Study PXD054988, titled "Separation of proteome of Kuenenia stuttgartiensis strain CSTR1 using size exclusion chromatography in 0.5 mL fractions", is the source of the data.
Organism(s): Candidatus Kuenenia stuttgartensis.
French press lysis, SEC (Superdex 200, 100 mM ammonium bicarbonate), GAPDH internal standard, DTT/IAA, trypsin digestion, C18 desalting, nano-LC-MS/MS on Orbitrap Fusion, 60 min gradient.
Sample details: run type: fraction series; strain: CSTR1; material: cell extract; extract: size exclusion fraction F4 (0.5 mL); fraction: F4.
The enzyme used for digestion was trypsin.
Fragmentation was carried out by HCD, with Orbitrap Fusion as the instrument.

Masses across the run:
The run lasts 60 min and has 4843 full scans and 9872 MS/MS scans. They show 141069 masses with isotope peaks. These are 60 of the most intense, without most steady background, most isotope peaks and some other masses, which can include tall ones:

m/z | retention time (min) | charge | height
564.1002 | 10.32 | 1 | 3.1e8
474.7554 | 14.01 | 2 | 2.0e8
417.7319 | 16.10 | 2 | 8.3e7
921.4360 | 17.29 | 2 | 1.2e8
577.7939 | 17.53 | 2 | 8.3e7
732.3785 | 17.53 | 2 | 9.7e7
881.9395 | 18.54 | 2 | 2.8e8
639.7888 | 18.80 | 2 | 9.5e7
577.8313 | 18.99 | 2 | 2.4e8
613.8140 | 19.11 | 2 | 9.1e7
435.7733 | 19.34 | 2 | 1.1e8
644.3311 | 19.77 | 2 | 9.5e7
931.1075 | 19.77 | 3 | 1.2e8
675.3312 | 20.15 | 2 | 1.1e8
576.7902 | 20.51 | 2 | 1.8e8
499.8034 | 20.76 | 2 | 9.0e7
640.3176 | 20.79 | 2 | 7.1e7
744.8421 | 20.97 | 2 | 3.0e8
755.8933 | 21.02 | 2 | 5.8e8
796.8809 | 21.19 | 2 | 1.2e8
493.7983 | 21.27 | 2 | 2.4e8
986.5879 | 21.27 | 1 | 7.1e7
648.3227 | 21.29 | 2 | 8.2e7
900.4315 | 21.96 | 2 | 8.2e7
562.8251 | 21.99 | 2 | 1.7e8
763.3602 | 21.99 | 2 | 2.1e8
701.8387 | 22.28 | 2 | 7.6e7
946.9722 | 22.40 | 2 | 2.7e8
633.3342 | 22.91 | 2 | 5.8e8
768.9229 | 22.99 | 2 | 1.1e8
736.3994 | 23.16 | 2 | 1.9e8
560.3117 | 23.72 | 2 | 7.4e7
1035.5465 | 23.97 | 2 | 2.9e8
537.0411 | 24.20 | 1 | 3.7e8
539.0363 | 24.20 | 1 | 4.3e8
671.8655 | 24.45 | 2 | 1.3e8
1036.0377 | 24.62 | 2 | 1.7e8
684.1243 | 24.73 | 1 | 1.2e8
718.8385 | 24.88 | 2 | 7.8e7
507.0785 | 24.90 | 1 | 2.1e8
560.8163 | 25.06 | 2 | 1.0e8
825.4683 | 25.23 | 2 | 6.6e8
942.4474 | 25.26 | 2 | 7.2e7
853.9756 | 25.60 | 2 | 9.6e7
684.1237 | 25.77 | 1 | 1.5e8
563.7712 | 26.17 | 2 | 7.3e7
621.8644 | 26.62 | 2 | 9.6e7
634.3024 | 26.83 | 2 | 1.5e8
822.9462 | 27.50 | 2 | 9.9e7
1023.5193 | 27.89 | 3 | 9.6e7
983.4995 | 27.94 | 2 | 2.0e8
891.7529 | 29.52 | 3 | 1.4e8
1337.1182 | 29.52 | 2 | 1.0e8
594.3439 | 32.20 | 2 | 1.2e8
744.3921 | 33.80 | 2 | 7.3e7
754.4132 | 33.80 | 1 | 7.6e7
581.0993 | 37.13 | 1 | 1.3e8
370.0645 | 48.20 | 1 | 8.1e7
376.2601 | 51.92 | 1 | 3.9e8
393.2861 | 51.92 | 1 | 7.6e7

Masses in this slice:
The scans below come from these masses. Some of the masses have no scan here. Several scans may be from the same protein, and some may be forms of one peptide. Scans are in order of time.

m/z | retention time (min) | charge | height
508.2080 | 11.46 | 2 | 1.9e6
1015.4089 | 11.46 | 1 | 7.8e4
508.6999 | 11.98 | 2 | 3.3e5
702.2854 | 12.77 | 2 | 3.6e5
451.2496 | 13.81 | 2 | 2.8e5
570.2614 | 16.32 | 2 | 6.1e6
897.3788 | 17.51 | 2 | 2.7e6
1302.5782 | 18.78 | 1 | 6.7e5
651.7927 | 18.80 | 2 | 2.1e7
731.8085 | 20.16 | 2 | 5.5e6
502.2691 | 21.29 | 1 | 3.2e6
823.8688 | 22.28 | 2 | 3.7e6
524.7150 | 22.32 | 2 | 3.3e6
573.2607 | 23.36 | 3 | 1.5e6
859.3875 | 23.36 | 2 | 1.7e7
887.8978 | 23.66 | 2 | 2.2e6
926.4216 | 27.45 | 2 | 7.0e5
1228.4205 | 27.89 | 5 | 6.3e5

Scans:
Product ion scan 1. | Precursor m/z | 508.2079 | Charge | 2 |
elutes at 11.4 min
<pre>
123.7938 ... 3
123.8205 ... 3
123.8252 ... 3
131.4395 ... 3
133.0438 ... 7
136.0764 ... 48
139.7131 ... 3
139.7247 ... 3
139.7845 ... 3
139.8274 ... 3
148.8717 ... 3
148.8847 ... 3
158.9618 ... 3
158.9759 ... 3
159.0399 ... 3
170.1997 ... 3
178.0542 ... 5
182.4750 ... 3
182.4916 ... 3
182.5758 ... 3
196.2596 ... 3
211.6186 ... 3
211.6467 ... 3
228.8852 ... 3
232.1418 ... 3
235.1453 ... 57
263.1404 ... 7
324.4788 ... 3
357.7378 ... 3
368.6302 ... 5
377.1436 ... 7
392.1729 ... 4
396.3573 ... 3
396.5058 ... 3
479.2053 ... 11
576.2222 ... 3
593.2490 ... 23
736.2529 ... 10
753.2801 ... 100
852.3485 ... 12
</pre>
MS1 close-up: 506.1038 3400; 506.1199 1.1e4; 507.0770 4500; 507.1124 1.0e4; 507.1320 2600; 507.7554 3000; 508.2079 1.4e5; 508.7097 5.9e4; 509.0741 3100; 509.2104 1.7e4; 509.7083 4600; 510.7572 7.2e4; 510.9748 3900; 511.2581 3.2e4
Peak labels: y2 232.1418, y3 392.1729, y4 479.2053, y5 593.2490, y6 753.2801, y6^2 377.1436, y7 852.3485, b2 263.1404, y5-NH3 576.2222, y6-NH3 736.2529, y6-NH3^2 368.6302, a2 235.1453, imm. C(cam) 133.0438, imm. Y 136.0764
Proposed peptide: YVC[+57.0215]NSC[+57.0215]GR 0.99
From: Uncharacterized protein (KsCSTR_32730, Q1Q4L1, Kuenenia stuttgartiensis)

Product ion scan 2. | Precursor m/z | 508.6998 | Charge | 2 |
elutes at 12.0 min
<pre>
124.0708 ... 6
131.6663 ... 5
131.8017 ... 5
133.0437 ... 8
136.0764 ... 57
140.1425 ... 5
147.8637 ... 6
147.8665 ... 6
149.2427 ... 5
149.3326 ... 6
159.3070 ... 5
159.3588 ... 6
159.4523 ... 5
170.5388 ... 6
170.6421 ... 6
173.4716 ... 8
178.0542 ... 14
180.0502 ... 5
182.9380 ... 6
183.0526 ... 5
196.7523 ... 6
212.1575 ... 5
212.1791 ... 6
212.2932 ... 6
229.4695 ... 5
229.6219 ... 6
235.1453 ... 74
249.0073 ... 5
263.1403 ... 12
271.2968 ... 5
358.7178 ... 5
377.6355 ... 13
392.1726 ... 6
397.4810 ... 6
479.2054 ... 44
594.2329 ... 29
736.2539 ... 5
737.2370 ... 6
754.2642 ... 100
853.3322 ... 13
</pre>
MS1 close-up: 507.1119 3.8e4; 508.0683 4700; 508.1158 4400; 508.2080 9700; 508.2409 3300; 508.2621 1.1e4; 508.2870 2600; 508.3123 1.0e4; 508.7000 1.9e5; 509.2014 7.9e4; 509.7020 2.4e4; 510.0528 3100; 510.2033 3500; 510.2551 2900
Compared with scan 1, the neutral mass is about 0.98 Da heavier. The peaks in common include scan 1's b2, y3 and y4. Shifted by that mass, divided by the ion's charge: that scan's y5 to 594.2329, y6 to 754.2642, y6^2 to 377.6355, y7 to 853.3322.
Peak labels: y3 392.1726, y4 479.2054, y5 594.2329, y6 754.2642, y6^2 377.6355, y7 853.3322, b2 263.1403, y6-H2O 736.2539, y6-NH3 737.2370, a2 235.1453, imm. C(cam) 133.0437, imm. Y 136.0764
Proposed peptide: YVC[+57.0215]N[+0.9840]SC[+57.0215]GR 0.99
From: Uncharacterized protein (KsCSTR_32730, Q1Q4L1, Kuenenia stuttgartiensis)

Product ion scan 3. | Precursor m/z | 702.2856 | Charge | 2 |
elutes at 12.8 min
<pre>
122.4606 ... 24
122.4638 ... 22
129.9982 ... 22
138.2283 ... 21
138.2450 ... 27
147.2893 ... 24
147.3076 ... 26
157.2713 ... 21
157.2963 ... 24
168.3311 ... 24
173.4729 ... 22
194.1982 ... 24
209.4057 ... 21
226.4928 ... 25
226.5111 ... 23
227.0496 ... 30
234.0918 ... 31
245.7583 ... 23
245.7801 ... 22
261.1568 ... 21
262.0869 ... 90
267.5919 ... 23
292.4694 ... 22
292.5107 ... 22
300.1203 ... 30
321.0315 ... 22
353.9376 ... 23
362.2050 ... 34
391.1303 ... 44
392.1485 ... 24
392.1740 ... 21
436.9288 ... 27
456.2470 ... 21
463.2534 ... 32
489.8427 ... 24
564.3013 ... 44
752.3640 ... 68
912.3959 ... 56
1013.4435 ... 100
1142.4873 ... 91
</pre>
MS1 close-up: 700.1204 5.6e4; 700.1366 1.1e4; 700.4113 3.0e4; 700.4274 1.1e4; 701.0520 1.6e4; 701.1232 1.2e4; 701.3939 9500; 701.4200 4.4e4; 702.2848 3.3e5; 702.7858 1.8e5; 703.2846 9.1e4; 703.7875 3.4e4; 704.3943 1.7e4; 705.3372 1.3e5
Peak labels: y2 261.1568, y3 362.2050, y4 463.2534, y5 564.3013, y7 752.3640, y8 912.3959, y9 1013.4435, y10 1142.4873, b2 262.0869, b3 391.1303, a2 234.0918
Proposed peptide: TC[+57.0215]ETC[+57.0215]GMTTTNK 0.99
From: Uncharacterized protein (KsCSTR_32730, Q1Q4L1, Kuenenia stuttgartiensis)

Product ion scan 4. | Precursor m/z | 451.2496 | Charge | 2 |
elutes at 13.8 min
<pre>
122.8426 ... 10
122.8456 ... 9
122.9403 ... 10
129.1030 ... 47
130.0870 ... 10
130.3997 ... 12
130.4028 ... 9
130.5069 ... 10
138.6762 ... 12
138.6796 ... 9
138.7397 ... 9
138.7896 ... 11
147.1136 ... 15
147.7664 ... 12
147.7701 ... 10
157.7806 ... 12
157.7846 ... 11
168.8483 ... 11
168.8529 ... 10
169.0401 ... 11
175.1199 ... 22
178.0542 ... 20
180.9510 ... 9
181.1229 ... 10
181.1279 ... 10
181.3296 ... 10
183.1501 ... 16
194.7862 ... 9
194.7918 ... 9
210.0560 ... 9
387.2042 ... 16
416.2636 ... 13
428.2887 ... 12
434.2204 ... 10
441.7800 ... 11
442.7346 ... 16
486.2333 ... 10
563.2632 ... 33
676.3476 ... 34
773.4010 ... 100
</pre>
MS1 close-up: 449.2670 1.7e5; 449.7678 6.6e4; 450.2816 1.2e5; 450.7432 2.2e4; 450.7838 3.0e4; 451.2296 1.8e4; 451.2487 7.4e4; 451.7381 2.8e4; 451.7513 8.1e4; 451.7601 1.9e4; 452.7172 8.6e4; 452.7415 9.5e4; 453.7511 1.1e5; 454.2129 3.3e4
Peak labels: y1 175.1199, y3 434.2204, y4 563.2632, y5 676.3476, y6 773.4010, y6^2 387.2042, parent-NH3^2 442.7346
Proposed peptide: KPIEMQR 0.99
From: Uncharacterized protein (KsCSTR_32730, Q1Q4L1, Kuenenia stuttgartiensis)

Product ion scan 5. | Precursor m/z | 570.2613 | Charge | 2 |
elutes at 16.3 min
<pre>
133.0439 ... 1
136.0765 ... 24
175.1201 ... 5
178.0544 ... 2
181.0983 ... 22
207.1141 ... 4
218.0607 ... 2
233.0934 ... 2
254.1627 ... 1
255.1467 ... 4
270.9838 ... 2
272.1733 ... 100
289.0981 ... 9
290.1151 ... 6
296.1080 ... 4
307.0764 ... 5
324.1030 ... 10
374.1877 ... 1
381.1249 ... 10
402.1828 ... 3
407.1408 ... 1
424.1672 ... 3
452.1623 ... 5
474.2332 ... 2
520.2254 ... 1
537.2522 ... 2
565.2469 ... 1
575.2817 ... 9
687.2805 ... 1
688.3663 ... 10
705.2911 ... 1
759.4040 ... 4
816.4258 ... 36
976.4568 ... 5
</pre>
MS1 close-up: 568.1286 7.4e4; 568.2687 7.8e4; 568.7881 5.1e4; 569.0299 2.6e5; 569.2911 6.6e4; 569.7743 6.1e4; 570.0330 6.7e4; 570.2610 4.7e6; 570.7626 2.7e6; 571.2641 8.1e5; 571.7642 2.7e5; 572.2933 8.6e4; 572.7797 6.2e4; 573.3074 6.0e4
Peak labels: y1 175.1201, y2 272.1733, y4 474.2332, y5 575.2817, y6 688.3663, y7 759.4040, y8 816.4258, y9 976.4568, b2 324.1030, b3 381.1249, b4 452.1623, b5 565.2469, y2-H2O 254.1627, y2-NH3 255.1467, a2 296.1080, a4 424.1672, a5 537.2522, int. C[+57.0215]G 218.0607, int. C[+57.0215]GA 289.0981, int. C[+57.0215]GAL 402.1828, imm. C(cam) 133.0439, imm. Y 136.0765
Proposed peptide: YC[+57.0215]GALTSDPR 0.99
From: Uncharacterized protein (KsCSTR_32730, Q1Q4L1, Kuenenia stuttgartiensis)

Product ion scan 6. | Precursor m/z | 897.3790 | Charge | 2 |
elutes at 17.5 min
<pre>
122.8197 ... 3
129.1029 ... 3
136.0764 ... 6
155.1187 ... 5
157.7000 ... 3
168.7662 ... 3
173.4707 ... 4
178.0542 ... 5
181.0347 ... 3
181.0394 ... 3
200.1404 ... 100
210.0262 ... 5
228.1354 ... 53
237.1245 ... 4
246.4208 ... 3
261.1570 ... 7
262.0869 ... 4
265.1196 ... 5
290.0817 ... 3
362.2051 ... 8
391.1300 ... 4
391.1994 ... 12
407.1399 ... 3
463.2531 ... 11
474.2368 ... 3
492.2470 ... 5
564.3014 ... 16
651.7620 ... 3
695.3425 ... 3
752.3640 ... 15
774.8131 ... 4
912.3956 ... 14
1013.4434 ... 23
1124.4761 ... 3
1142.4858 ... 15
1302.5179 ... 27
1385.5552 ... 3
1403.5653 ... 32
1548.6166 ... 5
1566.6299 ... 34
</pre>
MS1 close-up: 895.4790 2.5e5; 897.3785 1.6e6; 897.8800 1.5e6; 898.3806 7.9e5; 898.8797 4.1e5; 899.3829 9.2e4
Against scan 3, this peptide measures about 390.19 Da heavier. Shared peaks include that scan's y2, y3, y4, y5, y7, y8, y9 and y10.
Peak labels: y2 261.1570, y3 362.2051, y4 463.2531, y5 564.3014, y6 695.3425, y7 752.3640, y8 912.3956, y9 1013.4434, y10 1142.4858, y11 1302.5179, y11^2 651.7620, y12 1403.5653, y13 1566.6299, b2 228.1354, b3 391.1994, b4 492.2470, y1-H2O 129.1029, y10-H2O 1124.4761, y12-H2O 1385.5552, y13-H2O 1548.6166, y13-H2O^2 774.8131, b4-H2O 474.2368, a2 200.1404, int. YT-CO 237.1245, int. TC[+57.0215] 262.0869, int. YT 265.1196, int. C[+57.0215]E 290.0817, int. TC[+57.0215]E 391.1300, imm. Y 136.0764
Proposed peptide: [+57.0215]-AVYTC[+57.0215]ETC[+57.0215]GMTTTNK 0.65; alternatively another sequence or form 0.35
From: Uncharacterized protein (KsCSTR_32730, Q1Q4L1, Kuenenia stuttgartiensis), if the peptide is right

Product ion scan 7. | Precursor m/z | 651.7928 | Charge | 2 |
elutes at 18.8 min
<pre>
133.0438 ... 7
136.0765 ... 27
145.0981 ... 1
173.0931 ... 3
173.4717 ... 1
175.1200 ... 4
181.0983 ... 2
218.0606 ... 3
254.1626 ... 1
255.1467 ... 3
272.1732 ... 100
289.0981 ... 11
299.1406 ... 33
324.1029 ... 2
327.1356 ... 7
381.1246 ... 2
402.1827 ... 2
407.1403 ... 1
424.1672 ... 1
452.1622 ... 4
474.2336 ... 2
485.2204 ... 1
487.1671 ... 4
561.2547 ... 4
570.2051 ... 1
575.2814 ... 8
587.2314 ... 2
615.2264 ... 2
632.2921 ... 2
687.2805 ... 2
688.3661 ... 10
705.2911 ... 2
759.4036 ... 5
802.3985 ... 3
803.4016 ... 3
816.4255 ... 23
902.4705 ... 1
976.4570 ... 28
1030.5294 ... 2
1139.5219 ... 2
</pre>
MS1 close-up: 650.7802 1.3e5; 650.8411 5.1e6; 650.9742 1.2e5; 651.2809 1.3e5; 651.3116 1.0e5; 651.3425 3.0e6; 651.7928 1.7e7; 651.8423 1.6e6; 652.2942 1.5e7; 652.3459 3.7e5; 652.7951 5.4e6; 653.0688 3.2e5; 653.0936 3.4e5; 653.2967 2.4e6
Against scan 5, this peptide measures about 163.06 Da heavier. The peaks in common include scan 5's y1, y2, y4, y5, y6, y7, y8 and y9. Shifted by that mass: scan 5's b2 to 487.1671 (b3 here), b4 to 615.2264 (b5 here).
Peak labels: y1 175.1200, y2 272.1732, y4 474.2336, y5 575.2814, y6 688.3661, y7 759.4036, y8 816.4255, y9 976.4570, y10 1139.5219, b2 327.1356, b3 487.1671, b5 615.2264, y2-H2O 254.1626, y2-NH3 255.1467, y10-H2O^2 561.2547, a2 299.1406, a5 587.2314, int. C[+57.0215]G 218.0606, int. C[+57.0215]GA 289.0981, int. YC[+57.0215] 324.1029, int. YC[+57.0215]G 381.1246, int. C[+57.0215]GAL 402.1827, int. YC[+57.0215]GA 452.1622, imm. C(cam) 133.0438, imm. Y 136.0765
Proposed peptide: YYC[+57.0215]GALTSDPR 0.99
From: Uncharacterized protein (KsCSTR_32730, Q1Q4L1, Kuenenia stuttgartiensis)

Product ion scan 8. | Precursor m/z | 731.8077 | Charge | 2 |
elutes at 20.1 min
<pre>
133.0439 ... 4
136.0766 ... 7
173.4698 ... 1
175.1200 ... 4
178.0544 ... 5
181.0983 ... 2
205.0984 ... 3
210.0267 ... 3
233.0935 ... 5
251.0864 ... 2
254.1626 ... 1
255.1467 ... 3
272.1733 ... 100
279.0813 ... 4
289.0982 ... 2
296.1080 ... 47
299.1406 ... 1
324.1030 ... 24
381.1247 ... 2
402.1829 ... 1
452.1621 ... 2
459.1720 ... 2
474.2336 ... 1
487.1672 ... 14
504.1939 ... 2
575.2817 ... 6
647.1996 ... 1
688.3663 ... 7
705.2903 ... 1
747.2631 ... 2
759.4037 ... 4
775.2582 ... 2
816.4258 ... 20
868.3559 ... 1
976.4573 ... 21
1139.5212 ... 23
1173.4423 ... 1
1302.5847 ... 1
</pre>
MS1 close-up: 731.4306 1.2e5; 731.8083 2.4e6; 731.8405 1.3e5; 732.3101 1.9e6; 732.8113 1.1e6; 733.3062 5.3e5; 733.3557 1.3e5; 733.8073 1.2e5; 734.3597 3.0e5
Relative to scan 7, this peptide measures about 160.03 Da heavier. Shared peaks include scan 7's y2, y4, y5, y6, y7, y8, y9 and y10. Moved by the same mass: scan 7's b2 to 487.1672 (b3 here), b3 to 647.1996 (b4 here), b5 to 775.2582 (b6 here).
Peak labels: y1 175.1200, y2 272.1733, y4 474.2336, y5 575.2817, y6 688.3663, y7 759.4037, y8 816.4258, y9 976.4573, y10 1139.5212, y11 1302.5847, b2 324.1030, b3 487.1672, b4 647.1996, b6 775.2582, y2-H2O 254.1626, y2-NH3 255.1467, b10-H2O 1173.4423, a1 133.0439, a2 296.1080, a3 459.1720, a6 747.2631, int. C[+57.0215]GA 289.0982, int. YC[+57.0215]G 381.1247, int. C[+57.0215]GAL 402.1829, int. YC[+57.0215]GA 452.1621, imm. Y 136.0766
Proposed peptide: C[+57.0215]YYC[+57.0215]GALTSDPR 0.99
From: Uncharacterized protein (KsCSTR_32730, Q1Q4L1, Kuenenia stuttgartiensis)

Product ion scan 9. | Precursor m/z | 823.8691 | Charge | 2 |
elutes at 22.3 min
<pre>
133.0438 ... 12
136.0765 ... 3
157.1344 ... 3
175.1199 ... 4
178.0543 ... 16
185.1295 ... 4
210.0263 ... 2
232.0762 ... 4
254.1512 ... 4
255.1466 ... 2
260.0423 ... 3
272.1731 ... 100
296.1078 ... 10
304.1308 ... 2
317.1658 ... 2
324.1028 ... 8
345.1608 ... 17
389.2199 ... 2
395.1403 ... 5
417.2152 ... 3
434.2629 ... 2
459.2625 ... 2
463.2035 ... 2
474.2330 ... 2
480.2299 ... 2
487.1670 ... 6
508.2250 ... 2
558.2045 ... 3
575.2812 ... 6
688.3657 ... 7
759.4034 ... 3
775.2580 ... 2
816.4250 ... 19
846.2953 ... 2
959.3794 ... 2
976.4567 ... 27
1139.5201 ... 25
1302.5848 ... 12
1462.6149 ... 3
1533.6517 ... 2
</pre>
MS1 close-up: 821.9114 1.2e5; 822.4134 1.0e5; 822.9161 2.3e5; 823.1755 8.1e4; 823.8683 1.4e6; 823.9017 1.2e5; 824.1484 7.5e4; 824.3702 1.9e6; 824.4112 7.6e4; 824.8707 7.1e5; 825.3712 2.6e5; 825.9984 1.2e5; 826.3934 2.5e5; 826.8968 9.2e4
Compared with scan 8, this peptide measures about 184.12 Da heavier. The peaks in common include that scan's y4, y5, y6, y7, y8, y9, y10 and y11. Shifted by that mass: that scan's b2 to 508.2250 (b4 here), b6 to 959.3794 (b8 here).
Peak labels: y1 175.1199, y2 272.1731, y4 474.2330, y5 575.2812, y6 688.3657, y7 759.4034, y8 816.4250, y9 976.4567, y10 1139.5201, y11 1302.5848, y12 1462.6149, y13 1533.6517, b2 185.1295, b3 345.1608, b4 508.2250, b8 959.3794, y2-NH3 255.1466, a2 157.1344, a3 317.1658, a4 480.2299, int. AC[+57.0215] 232.0762, int. C[+57.0215]Y-CO 296.1078, int. C[+57.0215]Y 324.1028, int. AC[+57.0215]Y 395.1403, int. C[+57.0215]YY 487.1670, int. AC[+57.0215]YY 558.2045, imm. C(cam) 133.0438, imm. Y 136.0765
Proposed peptide: IAC[+57.0215]YYC[+57.0215]GALTSDPR 0.99
From: Uncharacterized protein (KsCSTR_32730, Q1Q4L1, Kuenenia stuttgartiensis)

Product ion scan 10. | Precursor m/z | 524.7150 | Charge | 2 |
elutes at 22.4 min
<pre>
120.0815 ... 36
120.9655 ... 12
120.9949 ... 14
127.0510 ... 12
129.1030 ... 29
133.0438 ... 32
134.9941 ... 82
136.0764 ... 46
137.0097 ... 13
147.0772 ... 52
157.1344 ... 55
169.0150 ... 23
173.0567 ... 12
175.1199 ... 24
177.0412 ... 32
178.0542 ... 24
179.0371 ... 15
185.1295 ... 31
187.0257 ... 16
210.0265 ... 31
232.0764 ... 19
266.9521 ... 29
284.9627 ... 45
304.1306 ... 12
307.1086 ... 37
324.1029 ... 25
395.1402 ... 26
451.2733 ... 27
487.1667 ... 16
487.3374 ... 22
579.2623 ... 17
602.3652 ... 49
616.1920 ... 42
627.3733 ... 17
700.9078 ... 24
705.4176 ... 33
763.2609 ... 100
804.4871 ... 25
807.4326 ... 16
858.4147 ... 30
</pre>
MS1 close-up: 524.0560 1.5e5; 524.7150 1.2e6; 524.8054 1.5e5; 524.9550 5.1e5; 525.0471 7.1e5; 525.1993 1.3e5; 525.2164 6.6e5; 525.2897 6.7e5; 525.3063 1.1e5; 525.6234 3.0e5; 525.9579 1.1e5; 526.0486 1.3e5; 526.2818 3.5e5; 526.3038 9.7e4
Peak labels: y2 147.0772, y3 307.1086, b2 185.1295, b5 579.2623, a2 157.1344, imm. C(cam) 133.0438, imm. Y 136.0764
Proposed peptide: AIAC[+57.0215]YYC[+57.0215]GA 0.65; alternatively another sequence or form 0.35
From: Uncharacterized protein (KsCSTR_32730, Q1Q4L1, Kuenenia stuttgartiensis), if the peptide is right

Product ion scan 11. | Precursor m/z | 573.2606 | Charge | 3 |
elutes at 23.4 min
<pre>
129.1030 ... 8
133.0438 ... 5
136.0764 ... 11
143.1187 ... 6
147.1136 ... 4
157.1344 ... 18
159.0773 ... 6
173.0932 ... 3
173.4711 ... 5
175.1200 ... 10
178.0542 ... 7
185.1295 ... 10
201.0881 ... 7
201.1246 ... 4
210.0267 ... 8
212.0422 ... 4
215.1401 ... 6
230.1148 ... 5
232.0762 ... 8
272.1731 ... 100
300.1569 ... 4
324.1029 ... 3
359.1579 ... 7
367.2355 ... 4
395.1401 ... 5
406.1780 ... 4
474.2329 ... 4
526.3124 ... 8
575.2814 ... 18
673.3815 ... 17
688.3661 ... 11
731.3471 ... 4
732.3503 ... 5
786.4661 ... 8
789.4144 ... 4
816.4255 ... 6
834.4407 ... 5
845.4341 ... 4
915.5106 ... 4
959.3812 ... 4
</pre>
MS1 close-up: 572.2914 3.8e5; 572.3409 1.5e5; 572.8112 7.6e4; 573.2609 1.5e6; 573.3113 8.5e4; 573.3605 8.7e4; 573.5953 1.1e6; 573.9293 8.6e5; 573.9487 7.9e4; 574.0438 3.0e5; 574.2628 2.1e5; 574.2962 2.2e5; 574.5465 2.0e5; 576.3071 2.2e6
Against scan 9, the neutral mass is about 71.04 Da heavier. The peaks in common include scan 9's y1, y2, y4, y5, y6 and y8.
Peak labels: y1 175.1200, y2 272.1731, y4 474.2329, y5 575.2814, y6 688.3661, y8 816.4255, b2 185.1295, b8 959.3812, a2 157.1344, int. LT 215.1401, int. AC[+57.0215] 232.0762, int. C[+57.0215]Y 324.1029, int. AC[+57.0215]Y 395.1401, imm. C(cam) 133.0438, imm. Y 136.0764
Proposed peptide: AIAC[+57.0215]YYC[+57.0215]GALTSDPR 0.99
From: Uncharacterized protein (KsCSTR_32730, Q1Q4L1, Kuenenia stuttgartiensis)

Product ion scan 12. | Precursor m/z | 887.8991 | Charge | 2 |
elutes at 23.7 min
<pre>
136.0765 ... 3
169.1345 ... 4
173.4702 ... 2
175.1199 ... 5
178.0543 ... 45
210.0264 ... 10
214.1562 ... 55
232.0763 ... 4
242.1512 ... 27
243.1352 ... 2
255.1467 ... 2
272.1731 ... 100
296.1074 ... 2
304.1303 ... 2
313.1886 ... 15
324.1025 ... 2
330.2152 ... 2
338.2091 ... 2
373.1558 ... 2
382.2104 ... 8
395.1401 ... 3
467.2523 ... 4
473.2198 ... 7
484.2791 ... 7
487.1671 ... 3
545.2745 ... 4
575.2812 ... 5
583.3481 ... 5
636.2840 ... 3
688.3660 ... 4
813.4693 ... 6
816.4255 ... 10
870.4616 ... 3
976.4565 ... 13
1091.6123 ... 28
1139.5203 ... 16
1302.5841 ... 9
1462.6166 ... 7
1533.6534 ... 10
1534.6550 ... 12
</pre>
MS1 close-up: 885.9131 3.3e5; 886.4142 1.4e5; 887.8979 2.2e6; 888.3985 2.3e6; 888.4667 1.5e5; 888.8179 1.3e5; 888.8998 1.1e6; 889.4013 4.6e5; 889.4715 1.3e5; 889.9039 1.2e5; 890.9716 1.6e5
Against scan 11, this peptide measures about 57.02 Da heavier. The peaks in common include scan 11's y1, y2, y5, y6 and y8. Moved by the same mass: scan 11's b2 to 242.1512.
Peak labels: y1 175.1199, y2 272.1731, y5 575.2812, y6 688.3660, y8 816.4255, y9 976.4565, y10 1139.5203, y11 1302.5841, y12 1462.6166, y13 1533.6534, b2 242.1512, b3 313.1886, b4 473.2198, b5 636.2840, y2-NH3 255.1467, a2 214.1562, int. AC[+57.0215] 232.0763, int. C[+57.0215]Y-CO 296.1074, int. C[+57.0215]Y 324.1025, int. AC[+57.0215]Y 395.1401, int. C[+57.0215]YY 487.1671, imm. Y 136.0765, y13 iso1 1534.6550
Proposed peptide: [+57.0215]-AIAC[+57.0215]YYC[+57.0215]GALTSDPR 0.70; alternatively another sequence or form 0.30
From: Uncharacterized protein (KsCSTR_32730, Q1Q4L1, Kuenenia stuttgartiensis), if the peptide is right

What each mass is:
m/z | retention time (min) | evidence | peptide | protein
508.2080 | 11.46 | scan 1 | YVC[+57.0215]NSC[+57.0215]GR | Uncharacterized protein (Q1Q4L1)
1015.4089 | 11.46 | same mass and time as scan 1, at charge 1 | YVC[+57.0215]NSC[+57.0215]GR | Uncharacterized protein (Q1Q4L1)
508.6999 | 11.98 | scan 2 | YVC[+57.0215]N[+0.9840]SC[+57.0215]GR | Uncharacterized protein (Q1Q4L1)
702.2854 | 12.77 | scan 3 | TC[+57.0215]ETC[+57.0215]GMTTTNK | Uncharacterized protein (Q1Q4L1)
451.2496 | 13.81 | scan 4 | KPIEMQR | Uncharacterized protein (Q1Q4L1)
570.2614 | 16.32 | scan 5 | YC[+57.0215]GALTSDPR | Uncharacterized protein (Q1Q4L1)
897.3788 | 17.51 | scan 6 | [+57.0215]-AVYTC[+57.0215]ETC[+57.0215]GMTTTNK (uncertain) | Uncharacterized protein (Q1Q4L1), if the peptide is right
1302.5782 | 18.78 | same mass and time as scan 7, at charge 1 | YYC[+57.0215]GALTSDPR | Uncharacterized protein (Q1Q4L1)
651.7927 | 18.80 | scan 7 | YYC[+57.0215]GALTSDPR | Uncharacterized protein (Q1Q4L1)
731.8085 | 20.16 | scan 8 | C[+57.0215]YYC[+57.0215]GALTSDPR | Uncharacterized protein (Q1Q4L1)
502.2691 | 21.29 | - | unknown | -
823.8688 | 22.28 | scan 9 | IAC[+57.0215]YYC[+57.0215]GALTSDPR | Uncharacterized protein (Q1Q4L1)
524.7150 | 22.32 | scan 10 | AIAC[+57.0215]YYC[+57.0215]GA (uncertain) | Uncharacterized protein (Q1Q4L1), if the peptide is right
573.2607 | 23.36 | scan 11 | AIAC[+57.0215]YYC[+57.0215]GALTSDPR | Uncharacterized protein (Q1Q4L1)
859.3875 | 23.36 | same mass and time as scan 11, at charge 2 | AIAC[+57.0215]YYC[+57.0215]GALTSDPR | Uncharacterized protein (Q1Q4L1)
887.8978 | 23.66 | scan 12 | [+57.0215]-AIAC[+57.0215]YYC[+57.0215]GALTSDPR (uncertain) | Uncharacterized protein (Q1Q4L1), if the peptide is right
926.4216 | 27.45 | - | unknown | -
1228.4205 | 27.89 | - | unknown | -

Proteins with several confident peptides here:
- Scans 1, 2, 3, 4, 5, 7, 8, 9 and 11: 8 peptides of Uncharacterized protein (KsCSTR_32730, Q1Q4L1, Kuenenia stuttgartiensis). These scans cover residues 5-16, 21-42 and 54-61 of its 123 residues. Scans 6, 10 and 12 may belong here too.